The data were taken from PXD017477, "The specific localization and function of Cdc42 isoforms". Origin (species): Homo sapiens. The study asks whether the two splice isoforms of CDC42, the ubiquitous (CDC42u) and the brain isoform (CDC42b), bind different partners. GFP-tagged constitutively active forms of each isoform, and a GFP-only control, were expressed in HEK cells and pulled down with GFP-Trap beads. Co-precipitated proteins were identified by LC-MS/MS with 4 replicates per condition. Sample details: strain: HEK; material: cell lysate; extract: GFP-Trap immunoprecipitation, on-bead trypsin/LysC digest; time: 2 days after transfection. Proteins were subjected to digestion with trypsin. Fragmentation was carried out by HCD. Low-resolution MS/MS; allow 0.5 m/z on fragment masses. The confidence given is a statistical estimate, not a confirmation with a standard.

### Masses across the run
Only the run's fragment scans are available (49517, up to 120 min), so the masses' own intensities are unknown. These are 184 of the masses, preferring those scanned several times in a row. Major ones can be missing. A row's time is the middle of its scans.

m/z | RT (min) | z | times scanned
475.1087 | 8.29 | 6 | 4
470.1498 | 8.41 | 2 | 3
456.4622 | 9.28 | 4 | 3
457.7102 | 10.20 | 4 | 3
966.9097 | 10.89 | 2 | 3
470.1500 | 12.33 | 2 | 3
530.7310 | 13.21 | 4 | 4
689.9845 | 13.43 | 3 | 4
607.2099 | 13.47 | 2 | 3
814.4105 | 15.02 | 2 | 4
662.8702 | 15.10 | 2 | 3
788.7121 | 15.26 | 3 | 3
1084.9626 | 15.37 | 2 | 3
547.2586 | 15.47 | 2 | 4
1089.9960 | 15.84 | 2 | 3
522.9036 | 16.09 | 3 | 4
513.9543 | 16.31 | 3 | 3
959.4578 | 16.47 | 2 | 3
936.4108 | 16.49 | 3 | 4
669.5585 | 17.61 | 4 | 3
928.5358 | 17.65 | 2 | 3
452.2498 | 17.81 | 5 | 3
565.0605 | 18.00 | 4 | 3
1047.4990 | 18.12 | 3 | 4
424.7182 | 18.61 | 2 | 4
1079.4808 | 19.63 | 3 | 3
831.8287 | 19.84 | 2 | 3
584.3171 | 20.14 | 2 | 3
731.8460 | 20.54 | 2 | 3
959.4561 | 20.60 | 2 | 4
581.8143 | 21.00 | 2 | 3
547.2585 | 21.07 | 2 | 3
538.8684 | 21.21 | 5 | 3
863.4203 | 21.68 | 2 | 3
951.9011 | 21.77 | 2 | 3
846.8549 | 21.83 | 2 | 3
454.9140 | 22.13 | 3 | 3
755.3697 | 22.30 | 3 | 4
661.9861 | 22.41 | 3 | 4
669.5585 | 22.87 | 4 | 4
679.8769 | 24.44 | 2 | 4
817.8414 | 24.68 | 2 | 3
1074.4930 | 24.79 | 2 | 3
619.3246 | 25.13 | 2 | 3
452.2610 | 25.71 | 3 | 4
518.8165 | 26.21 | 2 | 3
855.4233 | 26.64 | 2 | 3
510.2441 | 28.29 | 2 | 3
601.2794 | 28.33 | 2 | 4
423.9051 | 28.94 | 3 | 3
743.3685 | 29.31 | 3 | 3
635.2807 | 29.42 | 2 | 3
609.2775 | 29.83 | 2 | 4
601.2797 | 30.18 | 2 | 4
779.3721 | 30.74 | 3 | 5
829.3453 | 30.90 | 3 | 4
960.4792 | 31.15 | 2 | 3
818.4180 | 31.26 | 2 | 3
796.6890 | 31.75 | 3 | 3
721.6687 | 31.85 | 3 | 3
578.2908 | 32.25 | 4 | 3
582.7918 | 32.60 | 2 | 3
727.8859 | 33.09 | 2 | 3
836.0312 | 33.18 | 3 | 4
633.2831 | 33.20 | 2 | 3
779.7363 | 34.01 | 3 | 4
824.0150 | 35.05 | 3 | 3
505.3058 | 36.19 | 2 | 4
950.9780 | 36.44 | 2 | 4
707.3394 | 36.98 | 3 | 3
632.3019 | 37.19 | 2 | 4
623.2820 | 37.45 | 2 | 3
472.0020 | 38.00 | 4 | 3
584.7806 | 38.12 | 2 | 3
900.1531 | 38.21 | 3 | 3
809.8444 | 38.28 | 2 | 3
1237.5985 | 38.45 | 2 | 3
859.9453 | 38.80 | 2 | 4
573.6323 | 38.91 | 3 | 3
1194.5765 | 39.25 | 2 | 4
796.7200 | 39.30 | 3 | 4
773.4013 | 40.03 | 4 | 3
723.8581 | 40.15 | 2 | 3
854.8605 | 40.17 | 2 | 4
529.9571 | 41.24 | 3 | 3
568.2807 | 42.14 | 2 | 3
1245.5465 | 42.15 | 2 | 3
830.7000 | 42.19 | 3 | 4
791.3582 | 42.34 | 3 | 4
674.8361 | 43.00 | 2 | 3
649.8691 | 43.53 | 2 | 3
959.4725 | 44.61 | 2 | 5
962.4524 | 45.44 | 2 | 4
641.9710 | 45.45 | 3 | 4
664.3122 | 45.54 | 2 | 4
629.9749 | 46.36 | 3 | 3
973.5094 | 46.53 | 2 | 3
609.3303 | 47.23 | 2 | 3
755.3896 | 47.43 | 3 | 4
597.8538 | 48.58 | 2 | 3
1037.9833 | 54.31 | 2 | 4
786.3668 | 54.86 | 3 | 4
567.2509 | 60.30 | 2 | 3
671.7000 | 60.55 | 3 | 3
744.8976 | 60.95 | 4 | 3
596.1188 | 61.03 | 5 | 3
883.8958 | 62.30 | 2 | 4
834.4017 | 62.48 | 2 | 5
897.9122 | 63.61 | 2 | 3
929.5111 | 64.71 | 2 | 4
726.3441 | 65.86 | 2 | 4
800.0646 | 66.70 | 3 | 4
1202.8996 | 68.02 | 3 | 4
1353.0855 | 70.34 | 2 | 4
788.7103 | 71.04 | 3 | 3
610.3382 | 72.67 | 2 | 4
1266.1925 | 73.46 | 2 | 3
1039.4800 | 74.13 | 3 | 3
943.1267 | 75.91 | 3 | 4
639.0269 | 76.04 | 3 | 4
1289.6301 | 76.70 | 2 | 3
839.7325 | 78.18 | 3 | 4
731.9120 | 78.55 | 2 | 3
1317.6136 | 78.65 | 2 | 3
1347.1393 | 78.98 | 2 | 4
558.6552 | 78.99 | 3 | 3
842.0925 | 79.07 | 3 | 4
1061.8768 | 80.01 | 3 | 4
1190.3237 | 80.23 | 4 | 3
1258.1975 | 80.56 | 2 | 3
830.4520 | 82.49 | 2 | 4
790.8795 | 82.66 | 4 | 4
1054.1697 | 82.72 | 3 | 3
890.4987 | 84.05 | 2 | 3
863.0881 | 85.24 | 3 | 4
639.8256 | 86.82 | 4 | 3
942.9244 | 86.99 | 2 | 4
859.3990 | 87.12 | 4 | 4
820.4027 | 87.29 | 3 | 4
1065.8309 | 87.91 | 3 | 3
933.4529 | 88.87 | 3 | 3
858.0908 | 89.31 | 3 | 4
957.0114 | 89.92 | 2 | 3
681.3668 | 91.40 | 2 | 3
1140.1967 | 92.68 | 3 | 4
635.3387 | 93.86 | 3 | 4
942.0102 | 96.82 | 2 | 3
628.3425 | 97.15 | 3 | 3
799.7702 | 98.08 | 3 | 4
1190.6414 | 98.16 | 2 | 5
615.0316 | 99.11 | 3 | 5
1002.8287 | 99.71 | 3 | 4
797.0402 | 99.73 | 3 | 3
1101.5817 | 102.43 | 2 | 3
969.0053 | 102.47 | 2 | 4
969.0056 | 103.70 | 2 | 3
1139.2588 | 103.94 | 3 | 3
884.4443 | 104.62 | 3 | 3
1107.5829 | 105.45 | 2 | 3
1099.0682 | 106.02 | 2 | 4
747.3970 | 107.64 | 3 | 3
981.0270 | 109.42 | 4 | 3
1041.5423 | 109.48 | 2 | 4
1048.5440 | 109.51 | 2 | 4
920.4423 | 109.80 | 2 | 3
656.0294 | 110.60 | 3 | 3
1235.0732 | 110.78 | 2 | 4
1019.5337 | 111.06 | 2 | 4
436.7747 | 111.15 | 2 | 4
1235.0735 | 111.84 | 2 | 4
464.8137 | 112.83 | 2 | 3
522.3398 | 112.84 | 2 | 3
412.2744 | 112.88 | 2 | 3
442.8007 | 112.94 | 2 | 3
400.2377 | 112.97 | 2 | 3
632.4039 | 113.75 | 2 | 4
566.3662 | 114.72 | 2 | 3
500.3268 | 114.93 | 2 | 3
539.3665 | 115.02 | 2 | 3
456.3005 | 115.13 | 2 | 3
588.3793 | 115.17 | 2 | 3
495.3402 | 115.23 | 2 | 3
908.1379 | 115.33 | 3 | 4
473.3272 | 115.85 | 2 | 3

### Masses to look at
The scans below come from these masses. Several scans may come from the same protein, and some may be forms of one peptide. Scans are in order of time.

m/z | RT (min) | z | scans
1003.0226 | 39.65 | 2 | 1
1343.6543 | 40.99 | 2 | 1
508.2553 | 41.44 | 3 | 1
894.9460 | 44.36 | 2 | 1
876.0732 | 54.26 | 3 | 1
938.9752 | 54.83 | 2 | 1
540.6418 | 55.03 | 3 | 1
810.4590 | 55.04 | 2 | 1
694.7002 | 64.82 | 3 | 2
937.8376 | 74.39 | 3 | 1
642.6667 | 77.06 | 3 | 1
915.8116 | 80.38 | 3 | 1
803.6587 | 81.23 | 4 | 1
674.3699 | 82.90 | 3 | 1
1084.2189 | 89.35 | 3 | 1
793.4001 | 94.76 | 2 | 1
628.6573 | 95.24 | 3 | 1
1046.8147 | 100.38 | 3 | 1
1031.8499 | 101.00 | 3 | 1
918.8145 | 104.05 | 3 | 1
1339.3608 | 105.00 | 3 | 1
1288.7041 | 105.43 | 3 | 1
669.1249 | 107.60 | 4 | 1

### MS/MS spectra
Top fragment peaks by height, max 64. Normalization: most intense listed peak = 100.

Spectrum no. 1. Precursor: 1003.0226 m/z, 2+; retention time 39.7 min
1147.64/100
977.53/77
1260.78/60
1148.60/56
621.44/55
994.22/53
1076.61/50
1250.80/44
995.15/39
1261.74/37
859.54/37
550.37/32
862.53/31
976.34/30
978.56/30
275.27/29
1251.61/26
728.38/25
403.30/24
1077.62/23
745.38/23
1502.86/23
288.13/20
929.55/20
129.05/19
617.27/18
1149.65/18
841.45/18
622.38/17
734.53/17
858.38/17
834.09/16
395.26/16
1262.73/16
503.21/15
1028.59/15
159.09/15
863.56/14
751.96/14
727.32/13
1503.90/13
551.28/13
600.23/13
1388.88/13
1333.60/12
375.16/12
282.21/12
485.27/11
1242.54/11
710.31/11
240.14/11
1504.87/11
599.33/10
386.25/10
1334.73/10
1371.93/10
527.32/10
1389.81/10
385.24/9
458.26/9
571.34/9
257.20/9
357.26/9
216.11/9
Assignments: {"275.27": "y2 +KK", "403.30": "y3 +Q", "550.37": "y4 +F", "621.44": "y5 +A", "734.53": "y6 +I", "862.53": "y7 +Q", "977.53": "y8 +D", "1076.61": "y9 +V", "1147.64": "y10 +A", "1260.78": "y11 +L", "1388.88": "y12 +Q", "1502.86": "y13 +N", "751.96": "y13 2+", "859.54": "y15 2+ +SQ", "159.09": "b2 +TG", "288.13": "b3 +E", "375.16": "b4 +S", "503.21": "b5 +Q", "617.27": "b6 +N", "745.38": "b7 +Q", "858.38": "b8 +L", "929.55": "b9 +A", "1028.59": "b10 +V", "129.05": "y1-H2O", "257.20": "y2-H2O", "385.24": "y3-H2O", "386.25": "y3-NH3", "357.26": "b4-H2O", "485.27": "b5-H2O", "599.33": "b6-H2O", "600.23": "b6-NH3", "727.32": "b7-H2O", "728.38": "b7-NH3", "841.45": "b8-NH3", "994.22": "precursor-H2O 2+", "551.28": "y4 isotope", "622.38": "y5 isotope", "863.56": "y7 isotope", "978.56": "y8 isotope", "1077.62": "y9 isotope", "1148.60": "y10 isotope", "1261.74": "y11 isotope", "1389.81": "y12 isotope", "1503.90": "y13 isotope"}
Sequence: TGESQNQLAVDQIAFQKK
Conf.: 0.99
Close rivals: none found
Protein: Fanconi anemia group D2 protein (FANCD2, Q9BXW9)

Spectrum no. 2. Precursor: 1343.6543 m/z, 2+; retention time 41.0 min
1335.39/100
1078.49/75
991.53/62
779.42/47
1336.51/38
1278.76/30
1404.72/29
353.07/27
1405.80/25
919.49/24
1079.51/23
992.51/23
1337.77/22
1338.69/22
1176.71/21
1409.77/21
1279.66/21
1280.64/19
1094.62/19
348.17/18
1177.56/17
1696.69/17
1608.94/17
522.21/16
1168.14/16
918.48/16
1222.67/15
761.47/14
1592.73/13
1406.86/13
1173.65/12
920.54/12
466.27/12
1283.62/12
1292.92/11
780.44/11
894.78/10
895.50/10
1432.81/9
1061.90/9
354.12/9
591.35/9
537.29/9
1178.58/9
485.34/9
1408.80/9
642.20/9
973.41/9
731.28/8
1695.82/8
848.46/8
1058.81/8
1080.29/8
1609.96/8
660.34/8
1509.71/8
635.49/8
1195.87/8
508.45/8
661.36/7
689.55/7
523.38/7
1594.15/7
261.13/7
Assignments: {"261.13": "y3 +GGK", "348.17": "y4 +S", "522.21": "y6 +CA", "635.49": "y7 +L", "779.42": "y9 +GS", "991.53": "y11 +PD", "1078.49": "y12 +S", "1177.56": "y13 +V", "1278.76": "y14 +T", "689.55": "y15 2+ +V", "1592.73": "y17 +NT", "353.07": "b3 +TNH", "466.27": "b4 +I", "660.34": "b6 +GH", "761.47": "b7 +T", "1094.62": "b10 +GYL", "1408.80": "b13 +NTV", "1509.71": "b14 +T", "1608.94": "b15 +V", "1695.82": "b16 +S", "848.46": "b16 2+", "973.41": "y11-H2O", "354.12": "b3 isotope", "780.44": "y9 isotope", "992.51": "y11 isotope", "1079.51": "y12 isotope", "1178.58": "y13 isotope", "1279.66": "y14 isotope", "1609.96": "b15 isotope"}
Sequence: TNHIGHTGYLNTVTVSPDGSLCASGGK
Conf.: 0.90
Close rivals: none found
Protein: Small ribosomal subunit protein RACK1 (RACK1, P63244)

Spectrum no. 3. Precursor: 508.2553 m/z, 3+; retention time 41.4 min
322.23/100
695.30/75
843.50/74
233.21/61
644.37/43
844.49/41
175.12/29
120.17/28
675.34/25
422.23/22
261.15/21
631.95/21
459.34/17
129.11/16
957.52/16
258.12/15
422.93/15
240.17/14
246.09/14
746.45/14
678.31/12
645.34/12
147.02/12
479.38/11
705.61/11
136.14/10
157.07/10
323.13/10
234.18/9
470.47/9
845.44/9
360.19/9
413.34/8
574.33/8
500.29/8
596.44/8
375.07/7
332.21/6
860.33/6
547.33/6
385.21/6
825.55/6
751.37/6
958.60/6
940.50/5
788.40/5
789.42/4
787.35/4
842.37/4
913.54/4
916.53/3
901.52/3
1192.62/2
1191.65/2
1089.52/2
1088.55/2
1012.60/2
Assignments: {"175.12": "y1 +R", "360.19": "y3 +GK", "459.34": "y4 +V", "574.33": "y5 +D", "675.34": "y6 +T", "746.45": "y7 +A", "843.50": "y8 +P", "422.23": "y8 2+", "957.52": "y9 +N", "479.38": "y9 2+", "1088.55": "y10 +M", "1191.65": "y11 +C", "596.44": "y11 2+", "631.95": "y12 2+ +A", "705.61": "y13 2+ +F", "261.15": "b2 +LF", "332.21": "b3 +A", "157.07": "y1-H2O", "825.55": "y8-H2O", "413.34": "y8-H2O 2+", "940.50": "y9-NH3", "233.21": "a2", "120.17": "immonium F", "844.49": "y8 isotope", "958.60": "y9 isotope"}
Sequence: LFACMNPATDVGKR
Conf.: 0.90
Close rivals: none found
Protein: Midasin (MDN1, Q9NU22)

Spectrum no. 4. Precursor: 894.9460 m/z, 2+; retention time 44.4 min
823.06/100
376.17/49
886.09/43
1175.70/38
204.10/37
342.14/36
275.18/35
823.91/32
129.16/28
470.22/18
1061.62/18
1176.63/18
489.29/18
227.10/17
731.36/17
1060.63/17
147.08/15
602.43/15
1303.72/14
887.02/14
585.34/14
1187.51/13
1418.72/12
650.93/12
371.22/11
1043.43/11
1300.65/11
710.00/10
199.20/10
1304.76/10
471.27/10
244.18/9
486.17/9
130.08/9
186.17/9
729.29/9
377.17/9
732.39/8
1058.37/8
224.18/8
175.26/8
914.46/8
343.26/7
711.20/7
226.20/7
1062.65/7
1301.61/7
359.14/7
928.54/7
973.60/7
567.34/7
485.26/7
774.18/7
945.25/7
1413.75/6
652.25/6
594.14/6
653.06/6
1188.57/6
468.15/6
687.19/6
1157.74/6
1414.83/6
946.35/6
Assignments: {"147.08": "y1 +K", "204.10": "y2 +G", "275.18": "y3 +A", "376.17": "y4 +T", "489.29": "y5 +L", "602.43": "y6 +L", "731.36": "y7 +E", "973.60": "y9 +EI", "1060.63": "y10 +S", "1175.70": "y11 +D", "1303.72": "y12 +K", "652.25": "y12 2+", "1418.72": "y13 +D", "710.00": "y13 2+", "823.06": "y15 2+ +PE", "371.22": "b4", "486.17": "b5 +D", "729.29": "b7 +KD", "945.25": "b9 +SE", "1058.37": "b10 +I", "1187.51": "b11 +E", "1300.65": "b12 +L", "650.93": "b12 2+", "1413.75": "b13 +L", "129.16": "y1-H2O", "186.17": "y2-H2O", "359.14": "y4-NH3", "585.34": "y6-NH3", "1157.74": "y11-H2O", "224.18": "b3-H2O", "468.15": "b5-H2O", "886.09": "precursor-H2O 2+", "377.17": "y4 isotope", "732.39": "y7 isotope", "1176.63": "y11 isotope", "1188.57": "b11 isotope", "1301.61": "b12 isotope", "1304.76": "y12 isotope", "1414.83": "b13 isotope"}
Sequence: GSPEDKDSEIELLTAGK
Conf.: 0.99
Close rivals: none found
Protein: Midasin (MDN1, Q9NU22)

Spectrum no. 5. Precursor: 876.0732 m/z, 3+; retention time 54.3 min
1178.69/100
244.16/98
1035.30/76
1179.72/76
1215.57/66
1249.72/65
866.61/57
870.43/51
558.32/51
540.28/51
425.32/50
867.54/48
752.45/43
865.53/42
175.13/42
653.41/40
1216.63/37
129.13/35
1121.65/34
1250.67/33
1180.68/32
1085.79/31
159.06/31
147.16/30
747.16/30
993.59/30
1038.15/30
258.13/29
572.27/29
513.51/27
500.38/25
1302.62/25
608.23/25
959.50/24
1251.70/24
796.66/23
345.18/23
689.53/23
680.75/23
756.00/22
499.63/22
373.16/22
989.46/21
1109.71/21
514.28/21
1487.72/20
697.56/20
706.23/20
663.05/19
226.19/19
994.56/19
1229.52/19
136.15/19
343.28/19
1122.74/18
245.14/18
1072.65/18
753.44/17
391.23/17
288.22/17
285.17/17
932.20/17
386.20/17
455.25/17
Assignments: {"147.16": "y1 +K", "244.16": "y2 +P", "391.23": "y3 +F", "932.20": "y8", "989.46": "y9 +G", "1215.57": "y11 +PE", "608.23": "y11 2+", "1302.62": "y12 +S", "1487.72": "y14 +GQ", "1035.30": "y19 2+", "1085.79": "y20 2+ +T", "558.32": "b5", "663.05": "b12 2+", "706.23": "b13 2+ +S", "129.13": "y1-H2O", "226.19": "y2-H2O", "373.16": "y3-H2O", "540.28": "b5-H2O", "1121.65": "b10-H2O", "1178.69": "b11-H2O", "697.56": "b13-H2O 2+", "1109.71": "b21-H2O 2+", "870.43": "precursor-H2O 3+", "136.15": "immonium Y", "1122.74": "b10-H2O isotope", "1179.72": "b11-H2O isotope", "1216.63": "y11 isotope"}
Sequence: ATFHTPFSHLGQSPEGCSSYTFPK
Conf.: 0.90
Close rivals: none found
Protein: Enoyl-CoA delta isomerase 2 (ECI2, O75521)

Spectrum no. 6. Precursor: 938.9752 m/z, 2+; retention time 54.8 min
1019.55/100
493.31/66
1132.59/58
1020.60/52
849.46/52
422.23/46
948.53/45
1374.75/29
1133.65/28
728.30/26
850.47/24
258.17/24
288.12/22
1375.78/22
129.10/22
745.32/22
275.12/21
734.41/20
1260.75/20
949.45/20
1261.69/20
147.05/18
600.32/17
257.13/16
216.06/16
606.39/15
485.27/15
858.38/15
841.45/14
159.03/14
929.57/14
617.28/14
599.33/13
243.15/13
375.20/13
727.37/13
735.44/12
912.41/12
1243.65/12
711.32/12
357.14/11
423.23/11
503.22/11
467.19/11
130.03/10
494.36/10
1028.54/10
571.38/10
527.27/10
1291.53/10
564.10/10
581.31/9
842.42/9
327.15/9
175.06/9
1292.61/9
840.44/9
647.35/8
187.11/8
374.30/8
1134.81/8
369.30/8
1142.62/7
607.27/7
Against scan 1, the neutral mass is about 128.09 Da lighter. Shared peaks include that scan's b3, b4, b5, b6, b7, b8, b9 and b10. Moved by the same mass: scan 1's y2 to 147.05 (y1 here), y3 to 275.12 (y2 here), y4 to 422.23 (y3 here), y5 to 493.31 (y4 here), y6 to 606.39 (y5 here).
Assignments: {"147.05": "y1 +K", "275.12": "y2 +Q", "422.23": "y3 +F", "493.31": "y4 +A", "606.39": "y5 +I", "734.41": "y6 +Q", "849.46": "y7 +D", "948.53": "y8 +V", "1019.55": "y9 +A", "1132.59": "y10 +L", "1260.75": "y11 +Q", "1374.75": "y12 +N", "159.03": "b2 +TG", "288.12": "b3 +E", "375.20": "b4 +S", "503.22": "b5 +Q", "617.28": "b6 +N", "745.32": "b7 +Q", "858.38": "b8 +L", "929.57": "b9 +A", "1028.54": "b10 +V", "129.10": "y1-H2O", "257.13": "y2-H2O", "258.17": "y2-NH3", "357.14": "b4-H2O", "485.27": "b5-H2O", "599.33": "b6-H2O", "600.32": "b6-NH3", "727.37": "b7-H2O", "728.30": "b7-NH3", "840.44": "b8-H2O", "841.45": "b8-NH3", "912.41": "b9-NH3", "423.23": "y3 isotope", "494.36": "y4 isotope", "607.27": "y5 isotope", "735.44": "y6 isotope", "842.42": "b8-NH3 isotope", "850.47": "y7 isotope", "949.45": "y8 isotope", "1020.60": "y9 isotope", "1133.65": "y10 isotope", "1261.69": "y11 isotope", "1375.78": "y12 isotope"}
Sequence: TGESQNQLAVDQIAFQK
Conf.: 0.99
Close rivals: none found
Protein: Fanconi anemia group D2 protein (FANCD2, Q9BXW9)

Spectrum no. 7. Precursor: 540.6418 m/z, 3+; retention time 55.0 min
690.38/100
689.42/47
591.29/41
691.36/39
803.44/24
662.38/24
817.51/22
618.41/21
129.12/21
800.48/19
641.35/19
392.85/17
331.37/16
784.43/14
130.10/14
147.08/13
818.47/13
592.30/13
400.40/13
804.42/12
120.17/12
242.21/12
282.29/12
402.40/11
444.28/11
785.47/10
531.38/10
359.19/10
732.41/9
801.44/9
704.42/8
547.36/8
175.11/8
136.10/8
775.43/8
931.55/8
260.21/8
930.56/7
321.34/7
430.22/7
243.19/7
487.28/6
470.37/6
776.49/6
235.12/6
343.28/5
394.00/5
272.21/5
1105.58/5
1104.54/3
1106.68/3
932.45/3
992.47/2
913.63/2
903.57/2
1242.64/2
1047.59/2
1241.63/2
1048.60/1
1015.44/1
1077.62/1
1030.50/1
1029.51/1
Assignments: {"147.08": "y1 +K", "260.21": "y2 +I", "331.37": "y3 +A", "444.28": "y4 +L", "531.38": "y5 +S", "618.41": "y6 +S", "689.42": "y7 +A", "817.51": "y8 +Q", "930.56": "y9 +L", "343.28": "b3 +ARD", "591.29": "b5 +TF", "690.38": "b6 +V", "803.44": "b7 +L", "402.40": "b7 2+", "931.55": "b8 +Q", "129.12": "y1-H2O", "242.21": "y2-H2O", "800.48": "y8-NH3", "400.40": "y8-H2O 2+", "662.38": "a6", "120.17": "immonium F", "592.30": "b5 isotope", "691.36": "b6 isotope", "801.44": "y8-NH3 isotope", "804.42": "b7 isotope", "818.47": "y8 isotope", "932.45": "b8 isotope"}
Sequence: ARDTFVLQASSLAIK
Conf.: 0.99
Close rivals: none found
Protein: Puratrophin-1 (PLEKHG4, Q58EX7)

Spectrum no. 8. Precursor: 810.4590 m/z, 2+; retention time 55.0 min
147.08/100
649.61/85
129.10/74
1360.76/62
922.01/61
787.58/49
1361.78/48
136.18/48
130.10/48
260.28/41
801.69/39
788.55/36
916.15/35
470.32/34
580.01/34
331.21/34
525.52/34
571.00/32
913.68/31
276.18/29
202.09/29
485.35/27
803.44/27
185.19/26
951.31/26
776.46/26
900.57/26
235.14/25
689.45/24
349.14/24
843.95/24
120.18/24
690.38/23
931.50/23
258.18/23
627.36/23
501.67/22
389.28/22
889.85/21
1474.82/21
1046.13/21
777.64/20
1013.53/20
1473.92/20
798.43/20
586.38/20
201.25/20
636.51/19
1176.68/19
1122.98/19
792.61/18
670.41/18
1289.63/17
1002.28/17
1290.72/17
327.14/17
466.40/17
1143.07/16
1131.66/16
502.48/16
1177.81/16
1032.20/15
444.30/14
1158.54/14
The same neutral mass as scan 7, at another charge and at about the same time. The peaks in common include that scan's b6, b7, b8, y1, y2, y3 and y7.
Assignments: {"147.08": "y1 +K", "260.28": "y2 +I", "331.21": "y3 +A", "689.45": "y7", "1176.68": "y11", "690.38": "b6", "803.44": "b7 +L", "931.50": "b8 +Q", "1289.63": "b12", "1360.76": "b13 +A", "1473.92": "b14 +I", "129.10": "y1-H2O", "1158.54": "b11-H2O", "444.30": "y4 or b4", "801.69": "precursor-H2O 2+", "120.18": "immonium F", "1177.81": "y11 isotope", "1290.72": "b12 isotope", "1361.78": "b13 isotope", "1474.82": "b14 isotope"}
Sequence: ARDTFVLQASSLAIK
Conf.: 0.99
Close rivals: none found
Protein: Puratrophin-1 (PLEKHG4, Q58EX7)

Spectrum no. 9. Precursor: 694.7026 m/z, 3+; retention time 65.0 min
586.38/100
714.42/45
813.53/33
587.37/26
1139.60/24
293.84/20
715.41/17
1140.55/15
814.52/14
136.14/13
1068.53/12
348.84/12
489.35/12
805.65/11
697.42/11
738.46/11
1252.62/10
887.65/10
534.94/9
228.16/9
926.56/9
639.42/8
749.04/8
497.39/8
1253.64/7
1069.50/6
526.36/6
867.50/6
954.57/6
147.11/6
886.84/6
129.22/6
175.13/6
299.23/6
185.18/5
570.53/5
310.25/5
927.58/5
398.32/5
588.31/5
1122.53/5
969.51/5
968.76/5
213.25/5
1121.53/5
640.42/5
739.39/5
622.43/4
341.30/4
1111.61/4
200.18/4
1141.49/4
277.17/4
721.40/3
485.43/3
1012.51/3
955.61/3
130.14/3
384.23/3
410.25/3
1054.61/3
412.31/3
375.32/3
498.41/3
Assignments: {"147.11": "y1 +K", "310.25": "y2 +Y", "586.38": "y4 +LY", "293.84": "y4 2+", "384.23": "b3 +RVQ", "497.39": "b4 +L", "1139.60": "b9", "570.53": "b9 2+", "749.04": "b12 2+ +DLE", "805.65": "b13 2+ +L", "968.76": "b15 2+ +YY", "697.42": "y5-H2O", "926.56": "y7-NH3", "738.46": "b6-NH3", "228.16": "a2", "136.14": "immonium Y", "498.41": "b4 isotope", "587.37": "y4 isotope", "739.39": "b6-NH3 isotope", "927.58": "y7-NH3 isotope", "1140.55": "b9 isotope"}
Sequence: RVQLEELRDDLELYYK
Conf.: 0.98
Close rivals: none found
Protein: Conserved oligomeric Golgi complex subunit 2 (COG2, Q14746)

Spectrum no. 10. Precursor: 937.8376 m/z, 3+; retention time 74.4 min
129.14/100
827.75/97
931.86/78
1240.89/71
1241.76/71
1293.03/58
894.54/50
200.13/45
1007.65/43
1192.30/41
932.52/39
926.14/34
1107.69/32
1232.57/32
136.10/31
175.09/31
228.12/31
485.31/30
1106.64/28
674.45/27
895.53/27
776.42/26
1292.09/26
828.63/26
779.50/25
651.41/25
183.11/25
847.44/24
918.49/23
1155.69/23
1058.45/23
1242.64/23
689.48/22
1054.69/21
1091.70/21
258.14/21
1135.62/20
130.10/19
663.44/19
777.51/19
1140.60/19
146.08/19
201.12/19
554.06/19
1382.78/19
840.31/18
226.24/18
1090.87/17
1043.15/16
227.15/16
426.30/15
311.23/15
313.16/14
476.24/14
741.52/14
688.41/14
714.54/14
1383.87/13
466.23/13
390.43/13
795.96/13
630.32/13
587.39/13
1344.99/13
Assignments: {"175.09": "y1 +R", "226.24": "y3 2+ +YL", "651.41": "y5 +AE", "779.50": "y6 +K", "390.43": "y6 2+", "894.54": "y7 +D", "1007.65": "y8 +L", "1106.64": "y9 +V", "554.06": "y9 2+", "1382.78": "y11 +YI", "741.52": "y12 2+ +V", "1155.69": "y19 2+", "1292.09": "y22 2+ +TTA", "228.12": "b2 +QV", "630.32": "b6", "311.23": "b3-H2O", "200.13": "a2", "931.86": "precursor-H2O 3+", "136.10": "immonium Y", "895.53": "y7 isotope", "1383.87": "y11 isotope"}
Sequence: QVTTAENLKDQTVYIVLDKAEYLR selected as M+1
Conf.: 0.99
Close rivals: none found
Protein: Origin recognition complex subunit 5 (ORC5, O43913)

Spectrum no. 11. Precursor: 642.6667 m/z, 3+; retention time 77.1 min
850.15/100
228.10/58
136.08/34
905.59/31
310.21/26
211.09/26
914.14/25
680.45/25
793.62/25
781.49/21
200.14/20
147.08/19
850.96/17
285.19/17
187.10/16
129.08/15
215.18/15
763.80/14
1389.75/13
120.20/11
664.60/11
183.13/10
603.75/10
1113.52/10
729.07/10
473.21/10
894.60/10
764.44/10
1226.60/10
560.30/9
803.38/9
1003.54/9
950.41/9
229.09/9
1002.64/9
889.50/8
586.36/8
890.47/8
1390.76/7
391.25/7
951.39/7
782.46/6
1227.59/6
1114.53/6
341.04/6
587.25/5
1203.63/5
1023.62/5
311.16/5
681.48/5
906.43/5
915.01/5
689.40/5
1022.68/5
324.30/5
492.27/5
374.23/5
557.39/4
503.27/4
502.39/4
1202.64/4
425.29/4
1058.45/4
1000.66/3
Compared with scan 9, this peptide measures about 156.11 Da lighter. The peaks in common include scan 9's y1, y2 and y4. Moved by the same mass, divided by the ion's charge: that scan's b3 to 228.10 (b2 here), b4 to 341.04 (b3 here), b9 2+ to 492.27 (b8 2+ here).
Assignments: {"147.08": "y1 +K", "310.21": "y2 +Y", "473.21": "y3 +Y", "586.36": "y4 +L", "1058.45": "y8", "664.60": "y10 2+ +LR", "729.07": "y11 2+ +E", "793.62": "y12 2+ +E", "850.15": "y13 2+ +L", "914.14": "y14 2+ +Q", "228.10": "b2 +VQ", "341.04": "b3 +L", "492.27": "b8 2+", "129.08": "y1-H2O", "211.09": "b2-NH3", "324.30": "b3-NH3", "200.14": "a2", "136.08": "immonium Y"}
Sequence: VQLEELRDDLELYYK
Conf.: 0.99
Close rivals: none found
Protein: Conserved oligomeric Golgi complex subunit 2 (COG2, Q14746)

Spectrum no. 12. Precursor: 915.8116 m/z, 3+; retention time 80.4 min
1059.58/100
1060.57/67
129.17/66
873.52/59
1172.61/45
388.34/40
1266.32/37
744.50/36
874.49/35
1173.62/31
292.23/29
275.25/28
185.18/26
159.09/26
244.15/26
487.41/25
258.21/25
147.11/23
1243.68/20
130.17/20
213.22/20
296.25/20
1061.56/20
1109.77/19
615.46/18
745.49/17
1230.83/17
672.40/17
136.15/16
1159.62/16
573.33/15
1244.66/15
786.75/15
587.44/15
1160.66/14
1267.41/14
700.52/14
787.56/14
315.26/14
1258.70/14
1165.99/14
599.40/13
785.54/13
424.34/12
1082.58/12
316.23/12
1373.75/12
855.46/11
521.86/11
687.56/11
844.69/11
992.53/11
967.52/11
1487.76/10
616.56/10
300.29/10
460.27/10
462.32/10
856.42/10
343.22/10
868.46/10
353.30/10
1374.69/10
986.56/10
Assignments: {"147.11": "y1 +K", "275.25": "y2 +Q", "388.34": "y3 +L", "487.41": "y4 +V", "615.46": "y5 +Q", "744.50": "y6 +E", "873.52": "y7 +E", "1059.58": "y8 +W", "1172.61": "y9 +L", "1243.68": "y10 +A", "292.23": "b2 +YK", "587.44": "b5 +PVV", "700.52": "b6 +L", "1159.62": "b10", "1258.70": "b11 +V", "1373.75": "b12 +D", "687.56": "b12 2+", "129.17": "y1-H2O", "258.21": "y2-NH3", "136.15": "immonium Y", "159.09": "immonium W", "745.49": "y6 isotope", "874.49": "y7 isotope", "1060.57": "y8 isotope", "1160.66": "b10 isotope", "1173.62": "y9 isotope", "1244.66": "y10 isotope", "1374.69": "b12 isotope"}
Sequence: YKPVVLTDDQVDQALWEEQVLQK selected as M+1
Conf.: 0.90
Close rivals: none found
Protein: Mitochondrial import inner membrane translocase subunit Tim29 (TIMM29, Q9BSF4)

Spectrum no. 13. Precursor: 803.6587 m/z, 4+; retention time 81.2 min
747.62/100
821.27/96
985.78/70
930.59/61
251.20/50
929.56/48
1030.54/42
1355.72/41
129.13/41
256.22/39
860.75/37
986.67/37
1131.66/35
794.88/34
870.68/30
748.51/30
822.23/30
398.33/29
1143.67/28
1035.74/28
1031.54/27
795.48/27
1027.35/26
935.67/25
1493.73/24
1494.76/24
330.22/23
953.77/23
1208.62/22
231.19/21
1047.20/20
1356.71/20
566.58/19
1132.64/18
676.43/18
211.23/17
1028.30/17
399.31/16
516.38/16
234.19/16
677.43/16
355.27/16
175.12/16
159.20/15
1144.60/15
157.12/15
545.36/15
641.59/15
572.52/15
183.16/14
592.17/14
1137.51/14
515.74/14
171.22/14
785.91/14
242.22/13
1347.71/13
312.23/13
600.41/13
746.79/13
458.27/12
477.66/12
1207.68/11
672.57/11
Assignments: {"175.12": "y1 +R", "641.59": "y10 2+", "1493.73": "y12 +PD", "821.27": "y13 2+ +F", "870.68": "y14 2+ +V", "985.78": "y16 2+ +TE", "242.22": "b2 +KL", "600.41": "b6", "1030.54": "b11", "515.74": "b11 2+", "1143.67": "b12 +L", "572.52": "b12 2+", "672.57": "b14 2+ +VT", "157.12": "y1-H2O", "929.56": "y7-NH3", "159.20": "immonium W", "1031.54": "b11 isotope", "1144.60": "b12 isotope", "1494.76": "y12 isotope"}
Sequence: KLTAGEACAQGLVTEVFPDSTFQKEVWTR
Conf.: 0.90
Close rivals: none found
Protein: Enoyl-CoA delta isomerase 2 (ECI2, O75521)

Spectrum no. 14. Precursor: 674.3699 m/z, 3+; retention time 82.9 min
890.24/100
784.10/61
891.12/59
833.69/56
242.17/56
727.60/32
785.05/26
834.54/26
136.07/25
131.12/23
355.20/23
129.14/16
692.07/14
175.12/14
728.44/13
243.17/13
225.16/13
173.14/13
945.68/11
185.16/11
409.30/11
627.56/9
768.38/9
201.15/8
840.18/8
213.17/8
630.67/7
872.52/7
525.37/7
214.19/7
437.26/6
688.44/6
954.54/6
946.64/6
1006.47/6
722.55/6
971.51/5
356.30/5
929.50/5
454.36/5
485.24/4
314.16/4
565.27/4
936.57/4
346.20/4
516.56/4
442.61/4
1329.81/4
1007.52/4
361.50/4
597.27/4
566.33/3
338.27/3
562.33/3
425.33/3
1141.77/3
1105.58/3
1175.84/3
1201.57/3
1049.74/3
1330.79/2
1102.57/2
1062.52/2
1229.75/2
Assignments: {"175.12": "y1 +R", "722.55": "y5", "627.56": "y10 2+", "692.07": "y11 2+ +E", "727.60": "y12 2+ +A", "784.10": "y13 2+ +L", "833.69": "y14 2+ +V", "890.24": "y15 2+ +L", "242.17": "b2 +LQ", "355.20": "b3 +L", "454.36": "b4 +V", "1006.47": "y8-NH3", "1105.58": "y9-NH3", "225.16": "b2-NH3", "338.27": "b3-NH3", "136.07": "immonium Y", "356.30": "b3 isotope", "1007.52": "y8-NH3 isotope"}
Sequence: LQLVLAEMVATEREYVR selected as M+1
Conf.: 0.99
Close rivals: none found
Protein: Puratrophin-1 (PLEKHG4, Q58EX7)

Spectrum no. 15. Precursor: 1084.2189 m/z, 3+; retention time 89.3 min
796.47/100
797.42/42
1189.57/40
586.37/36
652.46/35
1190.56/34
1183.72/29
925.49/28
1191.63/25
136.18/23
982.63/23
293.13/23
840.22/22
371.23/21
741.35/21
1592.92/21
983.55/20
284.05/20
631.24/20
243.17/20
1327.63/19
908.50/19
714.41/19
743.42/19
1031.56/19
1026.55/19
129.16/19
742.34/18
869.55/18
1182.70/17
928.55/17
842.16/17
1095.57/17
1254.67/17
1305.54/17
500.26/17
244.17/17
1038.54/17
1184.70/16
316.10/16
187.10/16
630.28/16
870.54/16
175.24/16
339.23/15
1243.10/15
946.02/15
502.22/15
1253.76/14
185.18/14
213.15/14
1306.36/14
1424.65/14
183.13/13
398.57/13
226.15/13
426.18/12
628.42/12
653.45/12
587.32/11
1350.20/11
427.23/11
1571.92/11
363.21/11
Assignments: {"175.24": "y1 +R", "363.21": "y3 +GM", "500.26": "y4 +H", "628.42": "y5 +Q", "741.35": "y6 +L", "371.23": "y6 2+", "869.55": "y7 +Q", "1095.57": "y9 +IL", "1182.70": "y10 +S", "1253.76": "y11 +A", "796.47": "y14 2+ +PLQ", "840.22": "y15 2+ +S", "925.49": "y17 2+ +AV", "1026.55": "b8", "1189.57": "b9 +Y", "1571.92": "b13", "339.23": "b3-H2O", "129.16": "a1", "982.63": "y8 or y18 2+", "136.18": "immonium Y", "1190.56": "b9 isotope"}
Sequence: RLSEEYTFYPDAVSPLQASILQLQHGMR selected as M+1
Conf.: 0.90
Close rivals: none found
Protein: Midasin (MDN1, Q9NU22)

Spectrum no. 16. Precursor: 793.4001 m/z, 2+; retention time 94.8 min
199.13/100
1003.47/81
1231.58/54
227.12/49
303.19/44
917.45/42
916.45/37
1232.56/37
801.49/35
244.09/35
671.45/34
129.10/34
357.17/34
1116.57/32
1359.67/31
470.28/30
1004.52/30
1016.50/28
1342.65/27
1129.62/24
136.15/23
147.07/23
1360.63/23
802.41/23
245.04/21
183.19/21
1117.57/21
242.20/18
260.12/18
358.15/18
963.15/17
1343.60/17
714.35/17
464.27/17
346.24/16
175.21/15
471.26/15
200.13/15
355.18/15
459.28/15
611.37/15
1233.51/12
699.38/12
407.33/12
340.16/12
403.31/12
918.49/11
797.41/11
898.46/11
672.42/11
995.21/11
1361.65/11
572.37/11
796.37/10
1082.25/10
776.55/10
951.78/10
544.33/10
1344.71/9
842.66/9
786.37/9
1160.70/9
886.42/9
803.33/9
Assignments: {"147.07": "y1 +K", "260.12": "y2 +L", "407.33": "y3 +F", "464.27": "y4 +G", "611.37": "y5 +F", "714.35": "y6 +C", "801.49": "y7 +S", "916.45": "y8 +D", "1003.47": "y9 +S", "1116.57": "y10 +L", "1231.58": "y11 +D", "1359.67": "y12 +Q", "227.12": "b2 +II", "355.18": "b3 +Q", "470.28": "b4 +D", "129.10": "y1-H2O", "242.20": "y2-H2O", "898.46": "y8-H2O", "1342.65": "y12-NH3", "199.13": "a2", "802.41": "y7 isotope", "1004.52": "y9 isotope", "1117.57": "y10 isotope", "1232.56": "y11 isotope", "1343.60": "y12-NH3 isotope", "1360.63": "y12 isotope"}
Sequence: IIQDLSDSCFGFLK
Conf.: 0.90
Close rivals: none found
Protein: Conserved oligomeric Golgi complex subunit 2 (COG2, Q14746)

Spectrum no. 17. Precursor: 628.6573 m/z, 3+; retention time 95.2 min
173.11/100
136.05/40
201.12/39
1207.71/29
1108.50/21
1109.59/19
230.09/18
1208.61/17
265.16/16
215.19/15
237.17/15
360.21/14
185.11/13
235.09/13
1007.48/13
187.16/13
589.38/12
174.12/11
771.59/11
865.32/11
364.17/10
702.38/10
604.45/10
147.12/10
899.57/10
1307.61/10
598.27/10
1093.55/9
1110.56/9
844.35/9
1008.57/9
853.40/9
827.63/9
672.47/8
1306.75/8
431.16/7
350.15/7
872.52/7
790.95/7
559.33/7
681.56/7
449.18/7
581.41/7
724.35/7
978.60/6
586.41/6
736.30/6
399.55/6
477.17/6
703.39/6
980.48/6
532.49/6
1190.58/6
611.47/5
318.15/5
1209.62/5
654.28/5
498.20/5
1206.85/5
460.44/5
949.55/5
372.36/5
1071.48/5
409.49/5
Assignments: {"147.12": "y1 +K", "431.16": "y3 +HF", "589.38": "y5 +GT", "702.38": "y6 +L", "865.32": "y7 +Y", "978.60": "y8 +L", "1093.55": "y9 +D", "230.09": "b2 +TQ", "360.21": "b3-NH3", "136.05": "immonium Y", "703.39": "y6 isotope"}
Sequence: TQFSDVLDLYLGTHFK
Conf.: 0.98
Close rivals: none found
Protein: Sacsin (SACS, Q9NZJ4)

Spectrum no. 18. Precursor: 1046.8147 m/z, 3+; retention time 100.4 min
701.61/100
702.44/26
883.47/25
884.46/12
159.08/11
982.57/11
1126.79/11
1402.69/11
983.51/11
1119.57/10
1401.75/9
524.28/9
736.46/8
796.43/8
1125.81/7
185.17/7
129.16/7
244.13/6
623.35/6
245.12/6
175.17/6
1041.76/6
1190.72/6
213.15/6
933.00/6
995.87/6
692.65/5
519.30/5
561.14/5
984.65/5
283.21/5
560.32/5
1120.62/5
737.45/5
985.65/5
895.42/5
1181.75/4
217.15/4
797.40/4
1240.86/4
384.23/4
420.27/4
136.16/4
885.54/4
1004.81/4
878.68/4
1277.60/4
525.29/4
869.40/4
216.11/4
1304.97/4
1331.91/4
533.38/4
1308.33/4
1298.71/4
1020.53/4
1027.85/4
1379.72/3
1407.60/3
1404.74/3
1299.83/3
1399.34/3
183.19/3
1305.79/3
Assignments: {"175.17": "y1 +R", "524.28": "y4 +YGE", "623.35": "y5 +V", "736.46": "y6 +L", "883.47": "y7 +F", "982.57": "y8 +V", "1119.57": "y9 +H", "1401.75": "y12 +PGQ", "701.61": "y12 2+", "869.40": "b15 2+", "1308.33": "b23 2+", "136.16": "immonium Y", "159.08": "immonium W", "525.29": "y4 isotope", "737.45": "y6 isotope", "884.46": "y7 isotope", "1120.62": "y9 isotope"}
Sequence: WCQLM[+15.9949]LVD[-18.0106]QSPGCYDPGQHVFLVYGER
Conf.: 0.15
Close rivals: WCQLM[+15.9949]LVDQSPGCYD[-18.0106]PGQHVFLVYGER 0.10; WCQLM[+15.9949]LVDQS[-18.0106]PGCYDPGQHVFLVYGER 0.10
Protein: Midasin (MDN1, Q9NU22), if the peptide is right

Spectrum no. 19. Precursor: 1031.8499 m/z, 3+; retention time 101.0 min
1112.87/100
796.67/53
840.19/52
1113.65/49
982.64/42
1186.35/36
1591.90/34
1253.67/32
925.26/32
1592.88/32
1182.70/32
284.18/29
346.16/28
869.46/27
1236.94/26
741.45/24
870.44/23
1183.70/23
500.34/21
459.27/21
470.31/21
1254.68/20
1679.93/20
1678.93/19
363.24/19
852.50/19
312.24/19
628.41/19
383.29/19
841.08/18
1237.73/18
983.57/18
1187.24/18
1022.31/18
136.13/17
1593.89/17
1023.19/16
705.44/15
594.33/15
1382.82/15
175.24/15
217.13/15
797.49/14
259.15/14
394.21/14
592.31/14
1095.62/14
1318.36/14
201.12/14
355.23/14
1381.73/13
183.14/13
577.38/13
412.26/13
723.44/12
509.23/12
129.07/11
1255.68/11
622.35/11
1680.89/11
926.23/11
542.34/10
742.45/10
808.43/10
Assignments: {"175.24": "y1 +R", "363.24": "y3 +GM", "500.34": "y4 +H", "628.41": "y5 +Q", "741.45": "y6 +L", "869.46": "y7 +Q", "1095.62": "y9 +IL", "1182.70": "y10 +S", "1253.67": "y11 +A", "1381.73": "y12 +Q", "1591.90": "y14 +PL", "796.67": "y14 2+", "1678.93": "y15 +S", "840.19": "y15 2+", "925.26": "y17 2+ +AV", "1112.87": "y20 2+ +YPD", "1186.35": "y21 2+ +F", "1236.94": "y22 2+ +T", "1318.36": "y23 2+ +Y", "1382.82": "y24 2+ +E", "201.12": "b2 +LS", "459.27": "b4 +EE", "622.35": "b5 +Y", "346.16": "y3-NH3", "1022.31": "y19-H2O 2+", "183.14": "b2-H2O", "312.24": "b3-H2O", "705.44": "b6-H2O", "594.33": "a5", "723.44": "b6 or y6-H2O", "852.50": "y7-NH3 or b7-H2O", "982.64": "y8 or y18 2+", "136.13": "immonium Y", "742.45": "y6 isotope", "1183.70": "y10 isotope", "1254.68": "y11 isotope", "1592.88": "y14 isotope", "1679.93": "y15 isotope"}
Sequence: LSEEYTFYPDAVSPLQASILQLQHGMR
Conf.: 0.99
Close rivals: none found
Protein: Midasin (MDN1, Q9NU22)

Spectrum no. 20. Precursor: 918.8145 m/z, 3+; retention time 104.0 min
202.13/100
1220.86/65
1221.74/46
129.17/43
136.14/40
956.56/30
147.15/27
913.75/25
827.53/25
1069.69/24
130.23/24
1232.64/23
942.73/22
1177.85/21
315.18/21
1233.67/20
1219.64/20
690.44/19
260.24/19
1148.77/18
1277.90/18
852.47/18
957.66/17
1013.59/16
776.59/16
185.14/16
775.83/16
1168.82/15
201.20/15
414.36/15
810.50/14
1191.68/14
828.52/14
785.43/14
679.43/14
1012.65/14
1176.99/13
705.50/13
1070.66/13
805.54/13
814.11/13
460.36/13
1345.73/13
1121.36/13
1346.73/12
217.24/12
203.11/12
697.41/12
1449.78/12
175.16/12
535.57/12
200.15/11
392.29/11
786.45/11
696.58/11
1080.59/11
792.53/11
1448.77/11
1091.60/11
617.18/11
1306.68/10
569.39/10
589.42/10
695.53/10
Assignments: {"147.15": "y1 +K", "260.24": "y2 +L", "460.36": "y4 +SI", "589.42": "y5 +E", "690.44": "y6 +T", "827.53": "y7 +H", "414.36": "y7 2+", "956.56": "y8 +E", "1069.69": "y9 +L", "535.57": "y9 2+", "1232.64": "y10 +Y", "1345.73": "y11 +I", "1448.77": "y12 +C", "785.43": "y20 3+", "1220.86": "y21 2+ +S", "202.13": "b2 +SN", "315.18": "b3 +I", "1080.59": "b10", "1306.68": "b12 +LL", "705.50": "b13 2+ +C", "1191.68": "b21 2+", "129.17": "y1-H2O", "810.50": "y7-NH3", "185.14": "b2-NH3", "696.58": "b13-H2O 2+", "136.14": "immonium Y", "828.52": "y7 isotope", "957.66": "y8 isotope", "1070.66": "y9 isotope", "1233.67": "y10 isotope", "1346.73": "y11 isotope", "1449.78": "y12 isotope"}
Sequence: SNISNDQLHALLCIYLEHTESILK
Conf.: 0.90
Close rivals: none found
Protein: Fanconi anemia group D2 protein (FANCD2, Q9BXW9)

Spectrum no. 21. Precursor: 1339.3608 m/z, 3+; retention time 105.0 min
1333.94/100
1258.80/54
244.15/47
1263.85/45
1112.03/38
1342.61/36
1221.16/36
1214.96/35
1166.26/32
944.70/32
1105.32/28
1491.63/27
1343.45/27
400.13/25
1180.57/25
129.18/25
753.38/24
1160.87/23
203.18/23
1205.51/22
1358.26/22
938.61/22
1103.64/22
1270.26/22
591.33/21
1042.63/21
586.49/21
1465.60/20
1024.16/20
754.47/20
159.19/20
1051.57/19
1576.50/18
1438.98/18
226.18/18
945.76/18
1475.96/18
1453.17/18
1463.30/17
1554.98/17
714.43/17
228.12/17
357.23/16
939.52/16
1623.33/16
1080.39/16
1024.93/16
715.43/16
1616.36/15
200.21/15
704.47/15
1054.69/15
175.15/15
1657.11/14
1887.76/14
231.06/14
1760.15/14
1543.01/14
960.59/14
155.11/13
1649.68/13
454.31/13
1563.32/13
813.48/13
Assignments: {"244.15": "y2 +PK", "357.23": "y3 +L", "591.33": "y5 +SF", "704.47": "y6 +L", "1024.16": "y18 2+", "1263.85": "y34 3+", "228.12": "b2 +NL", "400.13": "b4 +GD", "813.48": "b8", "1112.03": "b20 2+", "1160.87": "b21 2+ +V", "1342.61": "b24 2+ +PHQ", "1657.11": "b30 2+", "129.18": "y1-H2O", "226.18": "y2-H2O", "200.21": "a2"}
Sequence: NLGDVGEKETETEVLLLEHDVPHQPFSQAVLSFLPK
Conf.: 0.90
Close rivals: none found
Protein: Exosome complex exonuclease RRP44 (DIS3, Q9Y2L1)

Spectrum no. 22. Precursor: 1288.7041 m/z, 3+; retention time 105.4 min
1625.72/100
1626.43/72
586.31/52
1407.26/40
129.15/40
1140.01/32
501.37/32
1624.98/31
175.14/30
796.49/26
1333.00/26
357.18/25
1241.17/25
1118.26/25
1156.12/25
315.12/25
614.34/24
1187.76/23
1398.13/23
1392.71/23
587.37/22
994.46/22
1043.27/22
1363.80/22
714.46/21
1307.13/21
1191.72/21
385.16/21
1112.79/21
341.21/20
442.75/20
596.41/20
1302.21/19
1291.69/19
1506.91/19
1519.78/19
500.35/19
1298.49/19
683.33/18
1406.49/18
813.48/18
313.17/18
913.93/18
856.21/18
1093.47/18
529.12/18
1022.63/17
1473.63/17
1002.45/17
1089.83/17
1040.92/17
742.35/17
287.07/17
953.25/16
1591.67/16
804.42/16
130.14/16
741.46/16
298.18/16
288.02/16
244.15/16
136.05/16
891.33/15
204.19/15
Assignments: {"175.14": "y1 +R", "741.46": "y13 2+", "891.33": "y16 2+ +TVV", "1298.49": "y24 2+", "1406.49": "y26 2+ +SE", "1519.78": "y28 2+ +NI", "1624.98": "y30 2+ +PI", "244.15": "b3 +VGS", "315.12": "b4 +A", "501.37": "b6 +AD", "614.34": "b7 +I", "596.41": "b7-H2O", "129.15": "a2", "586.31": "a7", "796.49": "a9"}
Sequence: VGSAADIPINISETDLSLLTATVVPPSGREEPCLLKR selected as M+2
Conf.: 0.90
Close rivals: none found
Protein: Filamin-A (FLNA, P21333)

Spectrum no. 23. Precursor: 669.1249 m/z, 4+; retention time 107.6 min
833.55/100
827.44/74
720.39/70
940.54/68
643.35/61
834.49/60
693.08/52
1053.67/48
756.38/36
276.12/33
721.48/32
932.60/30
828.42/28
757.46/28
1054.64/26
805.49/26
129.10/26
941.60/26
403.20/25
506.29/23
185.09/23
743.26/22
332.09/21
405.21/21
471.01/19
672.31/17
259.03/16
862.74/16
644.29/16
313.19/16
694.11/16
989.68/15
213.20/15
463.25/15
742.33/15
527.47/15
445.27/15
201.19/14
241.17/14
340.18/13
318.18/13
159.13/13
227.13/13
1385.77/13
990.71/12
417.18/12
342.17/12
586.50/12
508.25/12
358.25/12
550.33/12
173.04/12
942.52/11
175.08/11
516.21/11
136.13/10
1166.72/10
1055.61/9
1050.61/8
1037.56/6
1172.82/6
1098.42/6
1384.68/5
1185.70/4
Assignments: {"175.08": "y1 +R", "276.12": "y2 +T", "405.21": "y3 +E", "506.29": "y4 +T", "643.35": "y5 +H", "756.38": "y6 +L", "827.44": "y7 +A", "940.54": "y8 +L", "471.01": "y8 2+", "1053.67": "y9 +L", "527.47": "y9 2+", "1166.72": "y10 +I", "1384.68": "y12 +CD", "693.08": "y12 2+", "742.33": "y13 2+ +V", "213.20": "b2 +VL", "463.25": "b4 +LH", "550.33": "b5 +S", "720.39": "b7 +LG", "833.55": "b8 +L", "932.60": "b9 +V", "989.68": "b10 +G", "445.27": "b4-H2O", "1172.82": "b12-H2O", "185.09": "a2", "805.49": "a8", "644.29": "y5 isotope", "721.48": "b7 isotope", "828.42": "y7 isotope", "834.49": "b8 isotope", "941.60": "y8 isotope", "990.71": "b10 isotope", "1054.64": "y9 isotope"}
Sequence: VLLHSLGLVGNSVCDILLALHTETR
Conf.: 0.90
Close rivals: none found
Protein: Midasin (MDN1, Q9NU22)

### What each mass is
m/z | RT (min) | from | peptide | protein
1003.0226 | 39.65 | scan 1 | TGESQNQLAVDQIAFQKK | FANCD2
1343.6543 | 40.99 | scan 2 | TNHIGHTGYLNTVTVSPDGSLCASGGK | RACK1
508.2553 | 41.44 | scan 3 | LFACMNPATDVGKR | MDN1
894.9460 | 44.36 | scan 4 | GSPEDKDSEIELLTAGK | MDN1
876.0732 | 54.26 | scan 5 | ATFHTPFSHLGQSPEGCSSYTFPK | ECI2
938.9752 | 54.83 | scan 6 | TGESQNQLAVDQIAFQK | FANCD2
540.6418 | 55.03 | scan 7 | ARDTFVLQASSLAIK | PLEKHG4
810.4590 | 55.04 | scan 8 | ARDTFVLQASSLAIK | PLEKHG4
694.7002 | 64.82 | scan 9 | RVQLEELRDDLELYYK | COG2
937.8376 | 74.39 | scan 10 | QVTTAENLKDQTVYIVLDKAEYLR selected as M+1 | ORC5
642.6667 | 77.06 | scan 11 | VQLEELRDDLELYYK | COG2
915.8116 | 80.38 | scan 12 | YKPVVLTDDQVDQALWEEQVLQK selected as M+1 | TIMM29
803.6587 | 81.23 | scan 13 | KLTAGEACAQGLVTEVFPDSTFQKEVWTR | ECI2
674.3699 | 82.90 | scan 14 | LQLVLAEMVATEREYVR selected as M+1 | PLEKHG4
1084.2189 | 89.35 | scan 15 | RLSEEYTFYPDAVSPLQASILQLQHGMR selected as M+1 | MDN1
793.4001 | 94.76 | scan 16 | IIQDLSDSCFGFLK | COG2
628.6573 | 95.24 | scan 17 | TQFSDVLDLYLGTHFK | SACS
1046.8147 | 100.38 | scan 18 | WCQLM[+15.9949]LVD[-18.0106]QSPGCYDPGQHVFLVYGER (only a guess) | MDN1, if the peptide is right
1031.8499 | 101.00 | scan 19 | LSEEYTFYPDAVSPLQASILQLQHGMR | MDN1
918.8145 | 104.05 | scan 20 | SNISNDQLHALLCIYLEHTESILK | FANCD2
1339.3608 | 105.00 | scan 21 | NLGDVGEKETETEVLLLEHDVPHQPFSQAVLSFLPK | DIS3
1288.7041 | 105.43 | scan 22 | VGSAADIPINISETDLSLLTATVVPPSGREEPCLLKR selected as M+2 | FLNA
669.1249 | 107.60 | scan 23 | VLLHSLGLVGNSVCDILLALHTETR | MDN1

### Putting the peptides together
- Scans 1, 6 and 20: 3 peptides of Fanconi anemia group D2 protein (FANCD2, Q9BXW9). These scans cover residues 61-78 and 1175-1198 of its 1451 residues.
- Scans 3, 4, 15, 19 and 23: 5 peptides of Midasin (MDN1, Q9NU22). These scans cover residues 879-892, 1497-1513, 2328-2352 and 3385-3412 of its 5596 residues. Scan 18 may belong here too.
- Scans 5 and 13: 2 peptides of Enoyl-CoA delta isomerase 2 (ECI2, O75521). These scans cover residues 266-289 and 305-333 of its 394 residues.
- Scans 7, 8 and 14: 2 peptides of Puratrophin-1 (PLEKHG4, Q58EX7). These scans cover residues 733-749 and 1001-1015 of its 1191 residues.
- Scans 9, 11 and 16: 3 peptides of Conserved oligomeric Golgi complex subunit 2 (COG2, Q14746). These scans cover residues 39-54 and 571-584 of its 738 residues.